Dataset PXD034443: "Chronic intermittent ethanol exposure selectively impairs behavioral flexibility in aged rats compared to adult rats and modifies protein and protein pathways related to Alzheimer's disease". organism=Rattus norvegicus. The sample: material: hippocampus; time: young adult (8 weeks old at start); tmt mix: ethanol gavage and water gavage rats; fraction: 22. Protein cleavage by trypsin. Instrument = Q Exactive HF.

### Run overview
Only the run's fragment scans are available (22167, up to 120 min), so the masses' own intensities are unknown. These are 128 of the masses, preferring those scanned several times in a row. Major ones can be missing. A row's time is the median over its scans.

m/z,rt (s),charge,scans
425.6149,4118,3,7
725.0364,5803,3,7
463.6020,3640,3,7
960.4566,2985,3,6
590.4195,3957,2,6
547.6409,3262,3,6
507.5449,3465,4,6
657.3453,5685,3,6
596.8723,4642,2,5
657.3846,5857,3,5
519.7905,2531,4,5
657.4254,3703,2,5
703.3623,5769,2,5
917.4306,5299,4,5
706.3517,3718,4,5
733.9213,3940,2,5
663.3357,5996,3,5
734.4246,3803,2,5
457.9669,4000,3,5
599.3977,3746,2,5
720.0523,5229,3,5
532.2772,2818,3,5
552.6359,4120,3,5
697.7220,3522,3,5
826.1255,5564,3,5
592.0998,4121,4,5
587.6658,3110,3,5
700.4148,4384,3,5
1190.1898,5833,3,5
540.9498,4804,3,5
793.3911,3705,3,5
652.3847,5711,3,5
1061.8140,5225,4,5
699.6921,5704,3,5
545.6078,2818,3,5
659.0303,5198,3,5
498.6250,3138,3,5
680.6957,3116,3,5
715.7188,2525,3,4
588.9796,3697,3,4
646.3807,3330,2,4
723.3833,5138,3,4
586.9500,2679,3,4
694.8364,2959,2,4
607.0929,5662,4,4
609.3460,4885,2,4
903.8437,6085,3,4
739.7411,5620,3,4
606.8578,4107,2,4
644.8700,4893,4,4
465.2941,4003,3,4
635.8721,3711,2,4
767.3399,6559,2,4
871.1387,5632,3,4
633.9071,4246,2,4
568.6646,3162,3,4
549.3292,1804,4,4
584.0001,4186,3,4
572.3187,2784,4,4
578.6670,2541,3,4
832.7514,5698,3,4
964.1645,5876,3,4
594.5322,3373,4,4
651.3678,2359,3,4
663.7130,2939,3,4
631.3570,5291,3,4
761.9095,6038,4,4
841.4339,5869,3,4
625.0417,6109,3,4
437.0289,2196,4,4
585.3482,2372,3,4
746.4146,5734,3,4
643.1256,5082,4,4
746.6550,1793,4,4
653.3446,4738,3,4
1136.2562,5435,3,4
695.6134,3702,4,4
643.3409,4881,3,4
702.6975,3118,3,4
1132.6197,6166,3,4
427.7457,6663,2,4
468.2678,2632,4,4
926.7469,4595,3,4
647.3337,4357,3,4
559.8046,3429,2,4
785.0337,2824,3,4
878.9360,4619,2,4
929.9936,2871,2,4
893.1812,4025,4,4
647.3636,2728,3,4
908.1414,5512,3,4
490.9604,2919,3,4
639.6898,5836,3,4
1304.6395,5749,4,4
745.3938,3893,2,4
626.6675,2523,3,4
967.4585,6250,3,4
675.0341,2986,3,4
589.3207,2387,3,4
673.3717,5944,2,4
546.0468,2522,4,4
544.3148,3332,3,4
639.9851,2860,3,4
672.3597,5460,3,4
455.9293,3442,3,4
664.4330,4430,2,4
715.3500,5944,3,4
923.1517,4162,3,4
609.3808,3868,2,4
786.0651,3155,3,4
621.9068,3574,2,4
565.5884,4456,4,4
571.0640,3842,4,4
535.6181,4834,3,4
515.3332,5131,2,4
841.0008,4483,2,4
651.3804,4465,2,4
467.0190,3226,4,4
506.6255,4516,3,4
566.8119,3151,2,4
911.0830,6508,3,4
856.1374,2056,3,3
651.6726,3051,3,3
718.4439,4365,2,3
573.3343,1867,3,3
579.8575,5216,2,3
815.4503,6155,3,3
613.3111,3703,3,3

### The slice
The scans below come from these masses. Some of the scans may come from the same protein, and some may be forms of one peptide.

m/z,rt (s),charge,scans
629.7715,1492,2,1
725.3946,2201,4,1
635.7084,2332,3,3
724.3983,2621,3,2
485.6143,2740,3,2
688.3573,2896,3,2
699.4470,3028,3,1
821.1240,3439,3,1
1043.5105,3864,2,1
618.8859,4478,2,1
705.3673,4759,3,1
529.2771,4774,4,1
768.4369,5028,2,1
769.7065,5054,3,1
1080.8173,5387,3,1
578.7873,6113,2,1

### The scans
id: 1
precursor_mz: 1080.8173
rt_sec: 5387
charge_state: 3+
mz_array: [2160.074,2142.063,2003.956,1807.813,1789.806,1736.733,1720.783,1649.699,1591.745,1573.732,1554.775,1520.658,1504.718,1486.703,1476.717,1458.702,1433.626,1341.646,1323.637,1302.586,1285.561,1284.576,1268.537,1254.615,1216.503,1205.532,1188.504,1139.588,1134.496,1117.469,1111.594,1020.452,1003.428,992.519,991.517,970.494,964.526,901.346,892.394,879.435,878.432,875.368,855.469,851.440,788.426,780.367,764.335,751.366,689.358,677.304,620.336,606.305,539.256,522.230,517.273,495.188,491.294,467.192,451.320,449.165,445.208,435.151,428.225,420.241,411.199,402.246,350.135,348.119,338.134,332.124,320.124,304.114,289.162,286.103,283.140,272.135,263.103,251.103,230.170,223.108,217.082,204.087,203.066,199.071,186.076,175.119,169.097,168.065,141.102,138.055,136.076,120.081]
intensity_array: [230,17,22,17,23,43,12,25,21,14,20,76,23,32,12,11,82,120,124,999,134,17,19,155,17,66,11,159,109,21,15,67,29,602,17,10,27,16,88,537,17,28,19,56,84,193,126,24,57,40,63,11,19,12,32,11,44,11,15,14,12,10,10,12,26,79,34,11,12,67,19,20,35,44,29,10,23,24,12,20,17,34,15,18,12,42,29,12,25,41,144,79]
Marked peaks:
175.119 → y1 +R
289.162 → y2 +N
402.246 → y3 +L
517.273 → y4 +D
677.304 → y5 +C[Carbamidomethyl]
764.335 → y6 +S
892.394 → y7 +Q
1020.452 → y8 +Q
1134.496 → y9 +N
1205.532 → y10 +A
1302.586 → y11 +P
1433.626 → y12 +M
1520.658 → y13 +S
1649.699 → y14 +E
1736.733 → y15 +S
491.294 → b1 +[TMTpro]-W
620.336 → b2 +E
780.367 → b3 +C[Carbamidomethyl]
879.435 → b4 +V
992.519 → b5 +I
1139.588 → b6 +F
1254.615 → b7 +D
1341.646 → b8 +S
1504.718 → b9 +Y
1591.745 → b10 +S
1720.783 → b11 +E
1807.813 → b12 +S
272.135 → y2-NH3
875.368 → y7-NH3
1003.428 → y8-NH3
1117.469 → y9-NH3
1188.504 → y10-NH3
1284.576 → y11-H2O
1285.561 → y11-NH3
1323.637 → b8-H2O
1486.703 → b9-H2O
1573.732 → b10-H2O
1789.806 → b12-H2O
851.440 → a4
964.526 → a5
1111.594 → a6
1476.717 → a9
141.102 → internal-PA-CO
169.097 → internal-PA
199.071 → internal-SE-H2O
203.066 → internal-DS
217.082 → internal-SE
223.108 → internal-SY-CO
251.103 → internal-SY
263.103 → internal-FD
283.140 → internal-PAN
286.103 → internal-SES-H2O
304.114 → internal-SES
320.124 → internal-SYS-H2O
332.124 → internal-FDS-H2O
338.134 → internal-SYS
350.135 → internal-FDS
411.199 → internal-PANQ
539.256 → internal-PANQQ
120.081 → immonium F
136.076 → immonium Y
Peptide matches: {"[TMTpro]-WEC[Carbamidomethyl]VIFDSYSESMPANQQSC[Carbamidomethyl]DLNR": 0.99}
Protein: Similar to RalBP1 associated Eps domain containing protein 2 (RalBP1-interacting protein 2) (Predicted) (Reps2, A6K2P2)

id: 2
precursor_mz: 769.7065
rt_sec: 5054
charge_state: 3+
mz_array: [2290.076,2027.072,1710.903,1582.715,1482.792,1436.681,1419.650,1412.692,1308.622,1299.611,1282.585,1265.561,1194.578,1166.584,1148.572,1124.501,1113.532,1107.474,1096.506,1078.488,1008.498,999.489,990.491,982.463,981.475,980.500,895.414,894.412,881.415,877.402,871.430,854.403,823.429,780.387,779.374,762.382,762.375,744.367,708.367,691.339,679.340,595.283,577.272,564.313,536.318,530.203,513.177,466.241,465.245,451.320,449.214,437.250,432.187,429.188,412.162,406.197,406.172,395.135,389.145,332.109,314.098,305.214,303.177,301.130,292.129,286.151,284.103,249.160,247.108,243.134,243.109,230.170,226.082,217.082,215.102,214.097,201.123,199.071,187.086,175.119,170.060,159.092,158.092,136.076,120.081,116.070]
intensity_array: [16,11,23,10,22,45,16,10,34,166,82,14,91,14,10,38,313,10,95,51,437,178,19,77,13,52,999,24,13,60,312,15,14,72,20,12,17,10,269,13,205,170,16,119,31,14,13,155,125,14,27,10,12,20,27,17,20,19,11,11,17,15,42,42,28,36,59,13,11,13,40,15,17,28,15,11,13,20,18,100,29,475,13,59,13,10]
Marked peaks:
175.119 → y1 +R
303.177 → y2 +Q
466.241 → y3 +Y
595.283 → y4 +E
708.367 → y5 +L
871.430 → y6 +Y
999.489 → y7 +Q
1113.532 → y8 +N
1299.611 → y9 +W
1412.692 → y10 +I
465.245 → b1 +[TMTpro]-C[Carbamidomethyl]
564.313 → b2 +V
679.340 → b3 +D
780.387 → b4 +T
895.414 → b5 +D
1008.498 → b6 +I
1194.578 → b7 +W
1308.622 → b8 +N
1436.681 → b9 +Q
158.092 → y1-NH3
286.151 → y2-NH3
449.214 → y3-NH3
577.272 → y4-H2O
691.339 → y5-NH3
854.403 → y6-NH3
981.475 → y7-H2O
982.463 → y7-NH3
1096.506 → y8-NH3
1282.585 → y9-NH3
762.375 → b4-H2O
877.402 → b5-H2O
990.491 → b6-H2O
1419.650 → b9-NH3
1582.715 → b10-NH3
437.250 → a1
536.318 → a2
980.500 → a6
1166.584 → a7
199.071 → internal-DT-H2O
215.102 → internal-VD
217.082 → internal-DT
243.109 → internal-NQ
243.134 → internal-LE
292.129 → internal-QY
301.130 → internal-WN
314.098 → internal-DTD-H2O
332.109 → internal-DTD
406.172 → internal-NQY
406.197 → internal-YLE
429.188 → internal-WNQ
136.076 → immonium Y
159.092 → immonium W
305.214 → whole tag
Peptide matches: {"[TMTpro]-C[Carbamidomethyl]VDTDIWNQYLEYQR": 0.99}
Protein: Damage-control phosphatase ARMT1 (Armt1, Q6AYT5)

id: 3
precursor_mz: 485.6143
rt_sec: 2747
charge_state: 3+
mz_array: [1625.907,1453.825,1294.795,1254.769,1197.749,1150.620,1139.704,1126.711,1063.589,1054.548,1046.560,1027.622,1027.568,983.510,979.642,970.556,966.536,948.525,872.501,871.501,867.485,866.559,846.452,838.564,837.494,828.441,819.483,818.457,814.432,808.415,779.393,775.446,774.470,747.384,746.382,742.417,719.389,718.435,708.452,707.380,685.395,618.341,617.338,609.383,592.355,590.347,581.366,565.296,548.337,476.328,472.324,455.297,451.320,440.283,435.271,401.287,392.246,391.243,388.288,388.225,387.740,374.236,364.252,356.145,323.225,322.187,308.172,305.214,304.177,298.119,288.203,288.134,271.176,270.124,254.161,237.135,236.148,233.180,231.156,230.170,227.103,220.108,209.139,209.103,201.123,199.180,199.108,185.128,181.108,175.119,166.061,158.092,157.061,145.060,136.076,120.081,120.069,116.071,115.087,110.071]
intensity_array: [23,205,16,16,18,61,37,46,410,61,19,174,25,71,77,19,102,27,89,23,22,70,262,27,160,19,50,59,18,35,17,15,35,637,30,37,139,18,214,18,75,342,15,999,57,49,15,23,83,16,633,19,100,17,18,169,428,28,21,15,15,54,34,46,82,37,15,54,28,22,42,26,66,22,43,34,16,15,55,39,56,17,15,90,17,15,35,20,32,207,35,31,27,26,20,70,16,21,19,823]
Marked peaks:
175.119 → y1 +R
288.203 → y2 +L
401.287 → y3 +L
472.324 → y4 +A
609.383 → y5 +H
708.452 → y6 +V
837.494 → y7 +E
966.536 → y8 +E
1063.589 → y9 +P
392.246 → b1 +[TMTpro]-S
618.341 → b3 +PE
747.384 → b4 +E
846.452 → b5 +V
983.510 → b6 +H
1054.548 → b7 +A
158.092 → y1-NH3
271.176 → y2-NH3
455.297 → y4-NH3
592.355 → y5-NH3
819.483 → y7-H2O
948.525 → y8-H2O
1046.560 → y9-NH3
828.441 → b5-H2O
364.252 → a1
590.347 → a3
719.389 → a4
818.457 → a5
181.108 → internal-HA-CO
185.128 → internal-AL
199.108 → internal-PE-CO
209.103 → internal-HA
209.139 → internal-VH-CO
227.103 → internal-PE
237.135 → internal-VH
308.172 → internal-VHA
322.187 → internal-HAL
356.145 → internal-PEE
435.271 → internal-HALL
110.071 → immonium H
305.214 → whole tag
Peptide matches: {"[TMTpro]-SPEEVHALLR": 0.99}
Protein: Dpy-19 like C-mannosyltransferase 3 (Dpy19l3, D4A9G5)

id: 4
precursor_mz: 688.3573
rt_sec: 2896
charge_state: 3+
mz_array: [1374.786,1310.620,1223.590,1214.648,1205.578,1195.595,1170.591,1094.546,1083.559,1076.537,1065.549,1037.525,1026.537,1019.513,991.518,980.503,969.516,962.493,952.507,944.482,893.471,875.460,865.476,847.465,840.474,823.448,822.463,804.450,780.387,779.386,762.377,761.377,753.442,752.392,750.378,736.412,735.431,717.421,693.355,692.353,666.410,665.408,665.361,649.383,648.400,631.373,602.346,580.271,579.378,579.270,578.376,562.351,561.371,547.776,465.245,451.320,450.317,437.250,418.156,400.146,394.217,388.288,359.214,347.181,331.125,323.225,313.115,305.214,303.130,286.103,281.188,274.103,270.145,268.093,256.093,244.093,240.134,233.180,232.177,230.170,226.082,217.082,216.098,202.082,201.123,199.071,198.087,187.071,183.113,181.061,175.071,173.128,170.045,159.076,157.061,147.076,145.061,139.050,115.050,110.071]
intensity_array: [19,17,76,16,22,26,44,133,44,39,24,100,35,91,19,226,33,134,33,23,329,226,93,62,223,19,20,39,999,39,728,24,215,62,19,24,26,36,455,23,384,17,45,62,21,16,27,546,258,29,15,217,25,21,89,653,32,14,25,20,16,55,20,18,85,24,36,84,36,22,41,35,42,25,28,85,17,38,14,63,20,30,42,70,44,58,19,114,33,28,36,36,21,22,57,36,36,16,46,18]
Marked peaks:
451.320 → y1 +K[TMTpro]
579.378 → y2 +Q
666.410 → y3 +S
753.442 → y4 +S
840.474 → y5 +S
969.516 → y6 +E
1026.537 → y7 +G
1083.559 → y8 +G
1170.591 → y9 +S
465.245 → b1 +[TMTpro]-C[Carbamidomethyl]
580.271 → b2 +D
693.355 → b3 +L
780.387 → b4 +S
893.471 → b5 +L
980.503 → b6 +S
1037.525 → b7 +G
1094.546 → b8 +G
1223.590 → b9 +E
1310.620 → b10 +S
561.371 → y2-H2O
562.351 → y2-NH3
648.400 → y3-H2O
649.383 → y3-NH3
735.431 → y4-H2O
736.412 → y4-NH3
822.463 → y5-H2O
823.448 → y5-NH3
1065.549 → y8-H2O
762.377 → b4-H2O
875.460 → b5-H2O
962.493 → b6-H2O
1019.513 → b7-H2O
1076.537 → b8-H2O
1205.578 → b9-H2O
437.250 → a1
665.361 → a3
752.392 → a4
865.476 → a5
952.507 → a6
1195.595 → a9
115.050 → internal-GG
145.061 → internal-SG
147.076 → internal-SS-CO
157.061 → internal-SS-H2O
159.076 → internal-GE-CO
173.128 → internal-LS-CO
175.071 → internal-SS
183.113 → internal-LS-H2O
187.071 → internal-GE
198.087 → internal-SQ-H2O
199.071 → internal-ES-H2O
201.123 → internal-LS
202.082 → internal-SGG
216.098 → internal-SQ
217.082 → internal-ES
226.082 → internal-GGE-H2O
244.093 → internal-GGE
256.093 → internal-GES-H2O
274.103 → internal-GES
303.130 → internal-SSQ
331.125 → internal-SGGE
305.214 → whole tag
Peptide matches: {"[TMTpro]-C[Carbamidomethyl]DLSLSGGESSSQK[TMTpro]": 0.99}
Protein: Damage-control phosphatase ARMT1 (Armt1, Q6AYT5)

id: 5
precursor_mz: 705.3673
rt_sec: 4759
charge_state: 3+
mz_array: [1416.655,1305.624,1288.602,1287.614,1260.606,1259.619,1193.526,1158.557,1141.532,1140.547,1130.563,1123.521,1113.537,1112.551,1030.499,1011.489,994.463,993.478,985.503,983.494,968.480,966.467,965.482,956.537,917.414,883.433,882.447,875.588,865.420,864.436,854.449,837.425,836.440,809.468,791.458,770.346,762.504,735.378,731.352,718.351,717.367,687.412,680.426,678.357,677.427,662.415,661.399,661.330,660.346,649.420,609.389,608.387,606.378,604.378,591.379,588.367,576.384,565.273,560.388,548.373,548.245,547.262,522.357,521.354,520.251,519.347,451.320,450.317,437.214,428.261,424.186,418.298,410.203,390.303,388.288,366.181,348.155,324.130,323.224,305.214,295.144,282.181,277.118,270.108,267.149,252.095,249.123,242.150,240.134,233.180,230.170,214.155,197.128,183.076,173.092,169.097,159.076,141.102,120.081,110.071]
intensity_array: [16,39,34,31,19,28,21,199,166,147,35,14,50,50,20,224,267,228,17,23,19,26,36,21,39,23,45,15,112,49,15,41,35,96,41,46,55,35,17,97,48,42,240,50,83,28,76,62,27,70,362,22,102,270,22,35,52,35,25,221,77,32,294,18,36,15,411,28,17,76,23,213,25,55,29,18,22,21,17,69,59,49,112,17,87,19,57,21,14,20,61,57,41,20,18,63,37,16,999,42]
Marked peaks:
451.320 → y1 +K[TMTpro]
522.357 → y2 +A
609.389 → y3 +S
680.426 → y4 +A
809.468 → y5 +E
956.537 → y6 +F
242.150 → b2 +QL
565.273 → b5 +ADH
678.357 → b6 +L
735.378 → b7 +G
882.447 → b8 +F
1011.489 → b9 +E
1158.557 → b10 +F
1305.624 → b11 +F
591.379 → y3-H2O
662.415 → y4-H2O
791.458 → y5-H2O
410.203 → b4-H2O
547.262 → b5-H2O
548.245 → b5-NH3
660.346 → b6-H2O
661.330 → b6-NH3
717.367 → b7-H2O
718.351 → b7-NH3
864.436 → b8-H2O
865.420 → b8-NH3
993.478 → b9-H2O
994.463 → b9-NH3
1140.547 → b10-H2O
1141.532 → b10-NH3
1287.614 → b11-H2O
1288.602 → b11-NH3
1416.655 → b12-H2O
214.155 → a2
854.449 → a8
983.494 → a9
1130.563 → a10
159.076 → internal-AS
249.123 → internal-FE-CO
267.149 → internal-FF-CO
277.118 → internal-FE
295.144 → internal-FF
324.130 → internal-ADH
348.155 → internal-FEA
424.186 → internal-FEF
437.214 → internal-LADH
110.071 → immonium H
120.081 → immonium F
305.214 → whole tag
Peptide matches: {"QLADHLGFEFFEASAK[TMTpro]": 0.99}
Protein: Ras-related protein Rab-3A (Rab3a, P63012)

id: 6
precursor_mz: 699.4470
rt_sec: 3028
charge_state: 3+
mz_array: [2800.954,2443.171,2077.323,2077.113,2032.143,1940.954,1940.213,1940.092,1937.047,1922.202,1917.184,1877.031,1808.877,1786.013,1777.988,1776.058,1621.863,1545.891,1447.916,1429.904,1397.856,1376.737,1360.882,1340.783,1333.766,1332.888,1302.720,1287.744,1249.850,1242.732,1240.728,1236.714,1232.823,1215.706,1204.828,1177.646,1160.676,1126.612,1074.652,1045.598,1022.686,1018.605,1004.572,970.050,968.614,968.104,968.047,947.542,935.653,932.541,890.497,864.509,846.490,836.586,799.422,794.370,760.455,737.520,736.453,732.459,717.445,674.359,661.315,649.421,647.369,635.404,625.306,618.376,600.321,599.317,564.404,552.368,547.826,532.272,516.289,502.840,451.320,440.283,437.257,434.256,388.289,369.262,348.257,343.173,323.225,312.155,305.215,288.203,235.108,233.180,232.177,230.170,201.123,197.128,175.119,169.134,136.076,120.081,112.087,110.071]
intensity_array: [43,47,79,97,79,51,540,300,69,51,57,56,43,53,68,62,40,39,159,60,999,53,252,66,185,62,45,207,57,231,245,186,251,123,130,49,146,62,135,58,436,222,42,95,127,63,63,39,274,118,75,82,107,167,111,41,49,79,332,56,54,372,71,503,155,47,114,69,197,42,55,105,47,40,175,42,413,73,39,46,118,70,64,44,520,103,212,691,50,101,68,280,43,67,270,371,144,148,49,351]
Marked peaks:
451.320 → y1 +K[TMTpro]
552.368 → y2 +T
649.421 → y3 +P
736.453 → y4 +S
864.509 → y5 +Q
1074.652 → y7 +PL
737.520 → b1 +[TMTpro]-K[TMTpro]
369.262 → b1++
836.586 → b2 +V
935.653 → b3 +V
1022.686 → b4 +S
1232.823 → b6 +PL
1360.882 → b7 +Q
1447.916 → b8 +S
1242.732 → y9-H2O
502.840 → b4-H2O++
1429.904 → b8-H2O
1204.828 → a6
1332.888 → a7
305.215 → whole tag
Peptide matches: {"[TMTpro]-K[TMTpro]VVSPLQSPTK[TMTpro]": 0.99}
Protein: Pleckstrin homology domain containing A7 (Plekha7, A0A8I6A1V7)

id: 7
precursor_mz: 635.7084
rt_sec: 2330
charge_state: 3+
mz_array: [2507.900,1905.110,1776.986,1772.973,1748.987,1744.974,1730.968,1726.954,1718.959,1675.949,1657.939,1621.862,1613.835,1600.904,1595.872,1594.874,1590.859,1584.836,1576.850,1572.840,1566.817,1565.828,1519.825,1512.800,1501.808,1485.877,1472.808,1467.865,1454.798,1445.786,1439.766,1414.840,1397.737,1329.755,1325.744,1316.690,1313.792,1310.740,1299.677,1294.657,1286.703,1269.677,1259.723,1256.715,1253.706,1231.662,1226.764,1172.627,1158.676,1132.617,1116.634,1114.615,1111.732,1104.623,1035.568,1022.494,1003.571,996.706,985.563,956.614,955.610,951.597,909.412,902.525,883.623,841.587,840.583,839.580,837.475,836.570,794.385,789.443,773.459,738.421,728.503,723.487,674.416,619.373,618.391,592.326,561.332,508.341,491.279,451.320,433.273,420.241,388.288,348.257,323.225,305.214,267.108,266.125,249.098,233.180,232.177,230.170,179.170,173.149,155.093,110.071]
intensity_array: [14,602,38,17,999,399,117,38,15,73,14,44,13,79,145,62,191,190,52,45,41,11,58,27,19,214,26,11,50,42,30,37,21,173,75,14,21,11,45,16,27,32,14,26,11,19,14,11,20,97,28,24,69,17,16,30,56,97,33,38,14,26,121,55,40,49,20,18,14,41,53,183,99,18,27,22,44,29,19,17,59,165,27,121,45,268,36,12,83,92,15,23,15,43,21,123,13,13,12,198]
Marked peaks:
451.320 → y1 +K[TMTpro]
883.623 → y2 +K[TMTpro]
996.706 → y3 +I
1111.732 → y4 +D
1226.764 → y5 +D
1313.792 → y6 +S
1414.840 → y7 +T
1485.877 → y8 +A
420.241 → b1 +[TMTpro]-N[Deamidated]
491.279 → b2 +A
592.326 → b3 +T
794.385 → b5 +SD
909.412 → b6 +D
1022.494 → b7 +I
1454.798 → b8 +K[TMTpro]
1467.865 → y8-H2O
1905.110 → parent
305.214 → whole tag
Peptide matches: {"[TMTpro]-N[Deamidated]ATSDDIK[TMTpro]K[TMTpro]": 0.99}
Protein: DnaJ homolog subfamily C member 5 (Dnajc5, P60905)

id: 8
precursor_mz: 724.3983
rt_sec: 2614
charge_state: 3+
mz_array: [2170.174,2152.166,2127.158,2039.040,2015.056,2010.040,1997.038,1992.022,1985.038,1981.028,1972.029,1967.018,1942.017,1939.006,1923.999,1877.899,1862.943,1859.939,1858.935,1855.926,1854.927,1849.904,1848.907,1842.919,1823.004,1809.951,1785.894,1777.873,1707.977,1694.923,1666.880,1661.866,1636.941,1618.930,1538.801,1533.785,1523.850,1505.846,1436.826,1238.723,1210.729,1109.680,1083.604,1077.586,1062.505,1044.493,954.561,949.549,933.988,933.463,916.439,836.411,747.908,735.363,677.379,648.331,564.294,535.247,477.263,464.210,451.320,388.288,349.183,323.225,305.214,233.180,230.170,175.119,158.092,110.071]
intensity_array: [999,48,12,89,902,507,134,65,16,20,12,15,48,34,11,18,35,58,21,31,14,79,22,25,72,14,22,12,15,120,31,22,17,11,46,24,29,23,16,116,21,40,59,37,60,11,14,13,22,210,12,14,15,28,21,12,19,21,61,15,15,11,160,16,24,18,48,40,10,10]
Marked peaks:
175.119 → y1 +R
349.183 → y3 +SS
464.210 → y4 +D
535.247 → y5 +A
648.331 → y6 +I
735.363 → y7 +S
836.411 → y8 +T
933.463 → y9 +P
1062.505 → y10 +E
747.908 → y11++ +K[TMTpro]
1694.923 → y13 +SL
1809.951 → y14 +D
477.263 → b2 +[TMTpro]-GD
564.294 → b3 +S
677.379 → b4 +L
1109.680 → b5 +K[TMTpro]
1238.723 → b6 +E
1436.826 → b8 +PT
1523.850 → b9 +S
1636.941 → b10 +I
1707.977 → b11 +A
1823.004 → b12 +D
158.092 → y1-NH3
916.439 → y9-NH3
1044.493 → y10-H2O
1505.846 → b9-H2O
1618.930 → b10-H2O
1210.729 → a6
305.214 → whole tag
Peptide matches: {"[TMTpro]-GDSLK[TMTpro]EPTSIADSSR": 0.99}
Protein: Palmitoyltransferase ZDHHC5 (Zdhhc5, Q2THW7)

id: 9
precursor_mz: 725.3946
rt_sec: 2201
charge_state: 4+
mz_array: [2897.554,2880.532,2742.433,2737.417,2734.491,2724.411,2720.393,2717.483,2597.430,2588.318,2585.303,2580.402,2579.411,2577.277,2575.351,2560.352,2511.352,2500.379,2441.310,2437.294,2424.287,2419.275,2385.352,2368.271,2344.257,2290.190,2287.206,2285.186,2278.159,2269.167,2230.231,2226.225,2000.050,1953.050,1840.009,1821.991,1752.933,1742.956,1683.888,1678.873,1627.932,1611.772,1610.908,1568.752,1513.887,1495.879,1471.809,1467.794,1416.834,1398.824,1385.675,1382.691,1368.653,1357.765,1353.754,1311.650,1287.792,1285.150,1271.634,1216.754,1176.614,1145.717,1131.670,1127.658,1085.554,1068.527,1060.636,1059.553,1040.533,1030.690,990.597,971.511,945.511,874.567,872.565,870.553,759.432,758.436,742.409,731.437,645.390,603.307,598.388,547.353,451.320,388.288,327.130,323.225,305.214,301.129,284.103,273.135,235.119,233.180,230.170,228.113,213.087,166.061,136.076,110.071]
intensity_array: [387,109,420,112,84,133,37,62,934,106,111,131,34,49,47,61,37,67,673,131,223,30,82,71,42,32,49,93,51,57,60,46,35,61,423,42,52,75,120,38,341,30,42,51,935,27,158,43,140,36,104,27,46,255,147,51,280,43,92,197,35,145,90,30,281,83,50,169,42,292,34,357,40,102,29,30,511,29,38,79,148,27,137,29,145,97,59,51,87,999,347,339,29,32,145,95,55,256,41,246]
Marked peaks:
451.320 → y1 +K[TMTpro]
598.388 → y2 +F
1030.690 → y3 +K[TMTpro]
1145.717 → y4 +D
1216.754 → y5 +A
1287.792 → y6 +A
1416.834 → y7 +E
1513.887 → y8 +P
1627.932 → y9 +N
1742.956 → y10 +D
1840.009 → y11 +P
301.129 → b2 +YH
945.511 → b5 +PDK[TMTpro]
1059.553 → b6 +N
1271.634 → b8 +PD
1385.675 → b9 +N
1611.772 → b11 +PE
1398.824 → y7-H2O
1495.879 → y8-H2O
1610.908 → y9-NH3
1821.991 → y11-H2O
2580.402 → y15-H2O
2717.483 → y16-H2O
1368.653 → b9-NH3
273.135 → a2
327.130 → internal-NPD
645.390 → internal-PDK[TMTpro]
759.432 → internal-PDK[TMTpro]N
971.511 → internal-PDK[TMTpro]NPD
110.071 → immonium H
136.076 → immonium Y
305.214 → whole tag
Peptide matches: {"YHPDK[TMTpro]NPDNPEAADK[TMTpro]FK[TMTpro]": 0.99}
Protein: DnaJ homolog subfamily C member 5 (Dnajc5, P60905)

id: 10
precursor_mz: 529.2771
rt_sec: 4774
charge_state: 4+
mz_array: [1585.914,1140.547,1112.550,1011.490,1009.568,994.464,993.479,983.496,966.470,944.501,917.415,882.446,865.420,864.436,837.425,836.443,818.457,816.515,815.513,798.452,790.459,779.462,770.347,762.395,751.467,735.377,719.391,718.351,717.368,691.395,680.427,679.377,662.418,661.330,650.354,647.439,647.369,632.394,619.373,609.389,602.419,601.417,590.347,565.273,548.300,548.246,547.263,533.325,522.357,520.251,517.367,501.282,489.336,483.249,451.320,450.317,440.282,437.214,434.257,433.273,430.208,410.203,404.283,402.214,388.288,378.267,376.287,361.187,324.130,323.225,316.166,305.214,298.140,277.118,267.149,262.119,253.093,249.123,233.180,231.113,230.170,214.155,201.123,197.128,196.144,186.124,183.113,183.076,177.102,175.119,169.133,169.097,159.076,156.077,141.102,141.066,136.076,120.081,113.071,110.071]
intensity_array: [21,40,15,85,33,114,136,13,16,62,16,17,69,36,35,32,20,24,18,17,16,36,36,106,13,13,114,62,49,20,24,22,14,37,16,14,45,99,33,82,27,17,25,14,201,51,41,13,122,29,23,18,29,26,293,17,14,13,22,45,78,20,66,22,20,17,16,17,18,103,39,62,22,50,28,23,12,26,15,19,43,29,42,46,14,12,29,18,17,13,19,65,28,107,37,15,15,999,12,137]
Same neutral mass as scan 5, in a different charge state and at about the same time. The peaks in common include that scan's b5, b7, b8, b9, y1, y2, y3 and y4.
Marked peaks:
451.320 → y1 +K[TMTpro]
522.357 → y2 +A
609.389 → y3 +S
680.427 → y4 +A
565.273 → b5
735.377 → b7 +LG
882.446 → b8 +F
1011.490 → b9 +E
662.418 → y4-H2O
410.203 → b4-H2O
547.263 → b5-H2O
548.246 → b5-NH3
661.330 → b6-NH3
717.368 → b7-H2O
718.351 → b7-NH3
864.436 → b8-H2O
865.420 → b8-NH3
993.479 → b9-H2O
994.464 → b9-NH3
1140.547 → b10-H2O
214.155 → a2
983.496 → a9
141.066 → internal-AS-H2O
159.076 → internal-AS
249.123 → internal-FE-CO
253.093 → internal-DH
277.118 → internal-FE
324.130 → internal-ADH
437.214 → internal-LADH
110.071 → immonium H
120.081 → immonium F
305.214 → whole tag
Peptide matches: {"QLADHLGFEFFEASAK[TMTpro]": 0.99}
Protein: Ras-related protein Rab-3A (Rab3a, P63012)

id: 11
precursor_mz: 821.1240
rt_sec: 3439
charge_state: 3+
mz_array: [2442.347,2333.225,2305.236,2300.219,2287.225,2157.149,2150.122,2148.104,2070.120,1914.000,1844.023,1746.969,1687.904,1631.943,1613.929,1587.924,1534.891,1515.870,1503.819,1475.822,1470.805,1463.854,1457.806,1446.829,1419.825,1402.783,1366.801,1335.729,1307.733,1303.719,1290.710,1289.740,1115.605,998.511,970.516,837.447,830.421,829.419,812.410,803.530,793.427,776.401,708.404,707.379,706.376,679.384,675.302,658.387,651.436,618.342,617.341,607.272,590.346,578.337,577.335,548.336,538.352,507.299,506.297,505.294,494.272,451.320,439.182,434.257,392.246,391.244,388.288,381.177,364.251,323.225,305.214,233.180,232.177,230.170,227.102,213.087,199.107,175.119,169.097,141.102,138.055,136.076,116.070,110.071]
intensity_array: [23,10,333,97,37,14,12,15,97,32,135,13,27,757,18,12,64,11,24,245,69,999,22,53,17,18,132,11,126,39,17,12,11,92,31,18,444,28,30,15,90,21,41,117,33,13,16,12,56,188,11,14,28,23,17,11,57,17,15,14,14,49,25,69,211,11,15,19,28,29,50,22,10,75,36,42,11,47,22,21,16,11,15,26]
Marked peaks:
175.119 → y1 +R
494.272 → y4 +TFA
708.404 → y6 +TL
837.447 → y7 +E
1366.801 → y9 +PK[TMTpro]
1463.854 → y10 +P
1534.891 → y11 +A
1631.943 → y12 +P
1746.969 → y13 +D
1844.023 → y14 +P
2070.120 → y16 +PE
392.246 → b1 +[TMTpro]-S
618.342 → b3 +PE
830.421 → b5 +PD
998.511 → b7 +PA
1446.829 → y10-NH3
1613.929 → y12-H2O
812.410 → b5-H2O
364.251 → a1
590.346 → a3
970.516 → a7
141.102 → internal-PA-CO
169.097 → internal-PA
199.107 → internal-PE-CO
213.087 → internal-PD
227.102 → internal-PE
381.177 → internal-PDPA
439.182 → internal-PEPD
607.272 → internal-PEPDPA
305.214 → whole tag
Peptide matches: {"[TMTpro]-SPEPDPAPPK[TMTpro]ETLTFAR": 0.99}
Protein: Centrosomal protein 170B (Cep170b, D4A1G8)

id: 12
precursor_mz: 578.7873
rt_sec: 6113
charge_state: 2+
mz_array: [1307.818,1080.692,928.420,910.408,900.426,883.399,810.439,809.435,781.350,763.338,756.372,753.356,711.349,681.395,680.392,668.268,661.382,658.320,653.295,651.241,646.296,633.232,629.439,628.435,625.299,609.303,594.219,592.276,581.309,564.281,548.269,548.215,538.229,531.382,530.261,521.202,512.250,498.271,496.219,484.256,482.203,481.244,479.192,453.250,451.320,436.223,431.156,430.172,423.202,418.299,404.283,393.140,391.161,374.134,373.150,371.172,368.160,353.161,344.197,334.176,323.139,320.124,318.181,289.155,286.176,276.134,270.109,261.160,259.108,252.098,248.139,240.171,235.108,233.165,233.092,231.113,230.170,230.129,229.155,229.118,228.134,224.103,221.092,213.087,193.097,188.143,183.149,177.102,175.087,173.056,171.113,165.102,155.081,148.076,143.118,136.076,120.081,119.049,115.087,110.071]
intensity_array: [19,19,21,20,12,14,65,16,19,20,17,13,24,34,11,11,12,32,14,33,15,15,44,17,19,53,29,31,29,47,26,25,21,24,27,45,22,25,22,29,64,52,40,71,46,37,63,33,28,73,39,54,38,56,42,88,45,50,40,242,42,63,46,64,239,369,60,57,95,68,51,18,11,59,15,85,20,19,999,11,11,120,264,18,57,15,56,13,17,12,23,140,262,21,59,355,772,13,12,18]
Marked peaks:
229.155 → y2 +PL
286.176 → y3 +G
548.269 → y5 +FD
221.092 → b2 +YG
334.176 → b3 +I
481.244 → b4 +F
609.303 → b5 +Q
756.372 → b6 +F
928.420 → b8 +DG
530.261 → y5-H2O
658.320 → y6-H2O
592.276 → b5-NH3
910.408 → b8-H2O
193.097 → a2
453.250 → a4
581.309 → a5
900.426 → a8
143.118 → internal-GI-CO
155.081 → internal-GP
171.113 → internal-GI
173.056 → internal-DG
233.165 → internal-IF-CO
248.139 → internal-FQ-CO
261.160 → internal-IF
270.109 → internal-DGP
276.134 → internal-FQ
318.181 → internal-GIF
320.124 → internal-FDG
391.161 → internal-QFD
423.202 → internal-FQF
538.229 → internal-FQFD
120.081 → immonium F
136.076 → immonium Y
Peptide matches: {"YGIFQFDGPL": 0.99}
Protein: Damage-control phosphatase ARMT1 (Armt1, Q6AYT5)

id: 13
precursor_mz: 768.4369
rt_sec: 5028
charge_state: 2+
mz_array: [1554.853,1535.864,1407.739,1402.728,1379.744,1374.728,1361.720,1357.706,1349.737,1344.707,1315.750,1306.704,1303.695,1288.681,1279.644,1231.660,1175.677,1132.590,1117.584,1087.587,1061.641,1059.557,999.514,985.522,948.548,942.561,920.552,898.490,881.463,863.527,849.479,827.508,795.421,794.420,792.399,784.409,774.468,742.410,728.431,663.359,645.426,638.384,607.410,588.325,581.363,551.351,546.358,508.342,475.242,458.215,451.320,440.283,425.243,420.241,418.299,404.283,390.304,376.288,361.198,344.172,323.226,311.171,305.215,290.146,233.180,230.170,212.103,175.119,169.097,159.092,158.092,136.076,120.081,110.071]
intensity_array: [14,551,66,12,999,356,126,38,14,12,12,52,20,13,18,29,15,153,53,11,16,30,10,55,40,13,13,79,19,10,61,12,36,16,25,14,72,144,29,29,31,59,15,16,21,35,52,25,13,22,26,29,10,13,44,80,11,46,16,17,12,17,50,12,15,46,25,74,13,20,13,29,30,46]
Marked peaks:
175.119 → y1 +R
361.198 → y2 +W
475.242 → y3 +N
588.325 → y4 +L
898.490 → y7 +PNV
985.522 → y8 +S
1132.590 → y9 +F
404.283 → b1 +[TMTpro]-V
551.351 → b2 +F
638.384 → b3 +S
849.479 → b5 +PN
948.548 → b6 +V
1061.641 → b7 +L
1175.677 → b8 +N
158.092 → y1-NH3
344.172 → y2-NH3
458.215 → y3-NH3
784.409 → y6-NH3
881.463 → y7-NH3
376.288 → a1
920.552 → a6
1535.864 → parent
311.171 → internal-PNV
120.081 → immonium F
159.092 → immonium W
305.215 → whole tag
Peptide matches: {"[TMTpro]-VFSPNVLNWR": 0.99}
Protein: C-reactive protein (Crp, P48199)

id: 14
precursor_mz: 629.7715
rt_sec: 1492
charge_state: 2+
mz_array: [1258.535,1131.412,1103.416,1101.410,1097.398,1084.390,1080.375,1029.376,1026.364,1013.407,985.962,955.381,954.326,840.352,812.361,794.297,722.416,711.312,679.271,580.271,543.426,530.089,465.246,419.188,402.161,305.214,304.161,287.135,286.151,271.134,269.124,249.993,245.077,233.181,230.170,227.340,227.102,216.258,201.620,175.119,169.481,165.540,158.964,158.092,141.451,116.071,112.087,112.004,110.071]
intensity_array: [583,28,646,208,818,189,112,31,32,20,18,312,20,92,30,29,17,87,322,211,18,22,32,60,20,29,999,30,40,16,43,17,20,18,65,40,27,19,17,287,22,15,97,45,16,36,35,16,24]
Marked peaks:
175.119 → y1 +R
304.161 → y2 +E
419.188 → y3 +D
679.271 → y5 +ME
794.297 → y6 +D
465.246 → b1 +[TMTpro]-C[Carbamidomethyl]
580.271 → b2 +D
711.312 → b3 +M
840.352 → b4 +E
955.381 → b5 +D
158.092 → y1-NH3
286.151 → y2-H2O
287.135 → y2-NH3
402.161 → y3-NH3
812.361 → a4
1258.535 → parent
245.077 → internal-ED
112.087 → immonium R-NH3
305.214 → whole tag
Peptide matches: {"[TMTpro]-C[Carbamidomethyl]DMEDER": 0.99}
Protein: Ras-related protein Rab-3A (Rab3a, P63012) (or a close relative)

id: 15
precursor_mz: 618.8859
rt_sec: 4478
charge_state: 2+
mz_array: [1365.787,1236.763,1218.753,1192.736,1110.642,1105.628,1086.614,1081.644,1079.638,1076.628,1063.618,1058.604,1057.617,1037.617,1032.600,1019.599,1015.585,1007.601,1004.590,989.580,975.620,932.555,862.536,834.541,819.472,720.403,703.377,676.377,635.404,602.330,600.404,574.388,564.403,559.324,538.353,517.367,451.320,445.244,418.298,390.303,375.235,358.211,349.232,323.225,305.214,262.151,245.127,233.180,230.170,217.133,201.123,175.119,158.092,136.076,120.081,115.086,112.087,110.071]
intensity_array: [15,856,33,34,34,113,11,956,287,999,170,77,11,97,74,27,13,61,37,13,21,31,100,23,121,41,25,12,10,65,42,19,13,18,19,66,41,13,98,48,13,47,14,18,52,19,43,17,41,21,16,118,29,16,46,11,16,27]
Marked peaks:
175.119 → y1 +R
262.151 → y2 +S
375.235 → y3 +L
720.403 → y6 +TPF
819.472 → y7 +V
418.298 → b1 +[TMTpro]-I
517.367 → b2 +V
862.536 → b5 +TPF
975.620 → b6 +L
158.092 → y1-NH3
245.127 → y2-NH3
358.211 → y3-NH3
602.330 → y5-NH3
703.377 → y6-NH3
600.404 → b3-H2O
390.303 → a1
834.541 → a5
1236.763 → parent
112.087 → immonium R-NH3
120.081 → immonium F
305.214 → whole tag
Peptide matches: {"[TMTpro]-IVTPFLSR": 0.98}
Protein: Proline-rich protein 7 (Prr7, P0C6T3)

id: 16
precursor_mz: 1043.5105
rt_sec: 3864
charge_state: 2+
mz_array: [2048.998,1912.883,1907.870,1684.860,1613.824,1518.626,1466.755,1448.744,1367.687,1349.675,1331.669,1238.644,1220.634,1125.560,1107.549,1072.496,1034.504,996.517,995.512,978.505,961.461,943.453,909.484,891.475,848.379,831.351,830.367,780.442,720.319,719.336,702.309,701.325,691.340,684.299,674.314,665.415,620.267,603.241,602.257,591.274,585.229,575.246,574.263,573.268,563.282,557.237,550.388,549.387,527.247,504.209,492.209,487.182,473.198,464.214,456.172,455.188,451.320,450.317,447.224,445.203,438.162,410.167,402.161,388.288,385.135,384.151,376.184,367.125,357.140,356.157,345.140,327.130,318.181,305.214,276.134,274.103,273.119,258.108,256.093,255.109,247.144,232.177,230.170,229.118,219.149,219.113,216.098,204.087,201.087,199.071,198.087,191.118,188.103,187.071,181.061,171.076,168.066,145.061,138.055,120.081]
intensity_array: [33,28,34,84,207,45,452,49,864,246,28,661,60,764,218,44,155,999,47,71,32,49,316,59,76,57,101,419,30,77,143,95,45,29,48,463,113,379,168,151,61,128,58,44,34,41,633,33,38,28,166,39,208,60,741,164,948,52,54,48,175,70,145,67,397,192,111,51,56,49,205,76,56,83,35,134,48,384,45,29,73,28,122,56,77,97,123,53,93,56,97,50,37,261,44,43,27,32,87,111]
Marked peaks:
451.320 → y1 +K[TMTpro]
550.388 → y2 +V
665.415 → y3 +D
780.442 → y4 +D
909.484 → y5 +E
996.517 → y6 +S
1125.560 → y7 +E
1238.644 → y8 +L
1367.687 → y9 +E
1466.755 → y10 +V
1613.824 → y11 +F
1684.860 → y12 +A
216.098 → b2 +QS
273.119 → b3 +G
402.161 → b4 +E
473.198 → b5 +A
620.267 → b6 +F
719.336 → b7 +V
848.379 → b8 +E
961.461 → b9 +L
891.475 → y5-H2O
978.505 → y6-H2O
1107.549 → y7-H2O
1220.634 → y8-H2O
1349.675 → y9-H2O
1448.744 → y10-H2O
198.087 → b2-H2O
199.071 → b2-NH3
255.109 → b3-H2O
256.093 → b3-NH3
384.151 → b4-H2O
385.135 → b4-NH3
455.188 → b5-H2O
456.172 → b5-NH3
602.257 → b6-H2O
603.241 → b6-NH3
701.325 → b7-H2O
702.309 → b7-NH3
830.367 → b8-H2O
831.351 → b8-NH3
943.453 → b9-H2O
1072.496 → b10-H2O
1518.626 → b14-H2O
188.103 → a2
445.203 → a5
691.340 → a7
1034.504 → parent-H2O++
145.061 → internal-SG
187.071 → internal-GE
191.118 → internal-AF-CO
201.087 → internal-EA
219.113 → internal-AF
219.149 → internal-FV-CO
229.118 → internal-VE
247.144 → internal-FV
258.108 → internal-GEA
274.103 → internal-SGE
318.181 → internal-AFV
345.140 → internal-SGEA
376.184 → internal-FVE
447.224 → internal-EAFV
120.081 → immonium F
305.214 → whole tag
Peptide matches: {"QSGEAFVELESEDDVK[TMTpro]": 0.99}
Protein: Heterogeneous nuclear ribonucleoprotein F (Hnrnpf, Q794E4)

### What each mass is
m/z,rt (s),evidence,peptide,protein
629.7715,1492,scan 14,[TMTpro]-C[Carbamidomethyl]DMEDER,Rab3a (or a close relative)
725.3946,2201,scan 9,YHPDK[TMTpro]NPDNPEAADK[TMTpro]FK[TMTpro],Dnajc5
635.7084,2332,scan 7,[TMTpro]-N[Deamidated]ATSDDIK[TMTpro]K[TMTpro],Dnajc5
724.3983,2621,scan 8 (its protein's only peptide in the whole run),[TMTpro]-GDSLK[TMTpro]EPTSIADSSR,Zdhhc5 (rests on one peptide)
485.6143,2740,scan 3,[TMTpro]-SPEEVHALLR,Dpy19l3
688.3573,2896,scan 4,[TMTpro]-C[Carbamidomethyl]DLSLSGGESSSQK[TMTpro],Armt1
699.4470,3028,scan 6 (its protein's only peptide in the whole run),[TMTpro]-K[TMTpro]VVSPLQSPTK[TMTpro],Plekha7 (rests on one peptide)
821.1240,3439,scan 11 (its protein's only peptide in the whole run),[TMTpro]-SPEPDPAPPK[TMTpro]ETLTFAR,Cep170b (rests on one peptide)
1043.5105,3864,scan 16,QSGEAFVELESEDDVK[TMTpro],Hnrnpf
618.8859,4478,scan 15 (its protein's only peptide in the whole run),[TMTpro]-IVTPFLSR,Prr7 (rests on one peptide)
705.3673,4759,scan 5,QLADHLGFEFFEASAK[TMTpro],Rab3a
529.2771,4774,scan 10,QLADHLGFEFFEASAK[TMTpro],Rab3a
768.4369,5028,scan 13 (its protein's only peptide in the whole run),[TMTpro]-VFSPNVLNWR,Crp (rests on one peptide)
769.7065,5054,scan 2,[TMTpro]-C[Carbamidomethyl]VDTDIWNQYLEYQR,Armt1
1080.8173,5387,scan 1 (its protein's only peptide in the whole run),[TMTpro]-WEC[Carbamidomethyl]VIFDSYSESMPANQQSC[Carbamidomethyl]DLNR,Reps2 (rests on one peptide)
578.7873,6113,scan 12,YGIFQFDGPL,Armt1

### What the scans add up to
- Scans 2, 4 and 12: 3 peptides of Damage-control phosphatase ARMT1 (Armt1, Q6AYT5). These scans cover residues 82-96, 193-206 and 430-439 of its 439 residues.
- Scans 5, 10 and 14: 2 peptides of Ras-related protein Rab-3A (Rab3a, P63012). These scans cover residues 137-143 and 152-167 of its 220 residues. 1 of the peptides could also come from a close relative.
- Scans 7 and 9: 2 peptides of DnaJ homolog subfamily C member 5 (Dnajc5, P60905). These scans cover residues 25-33 and 42-58 of its 198 residues.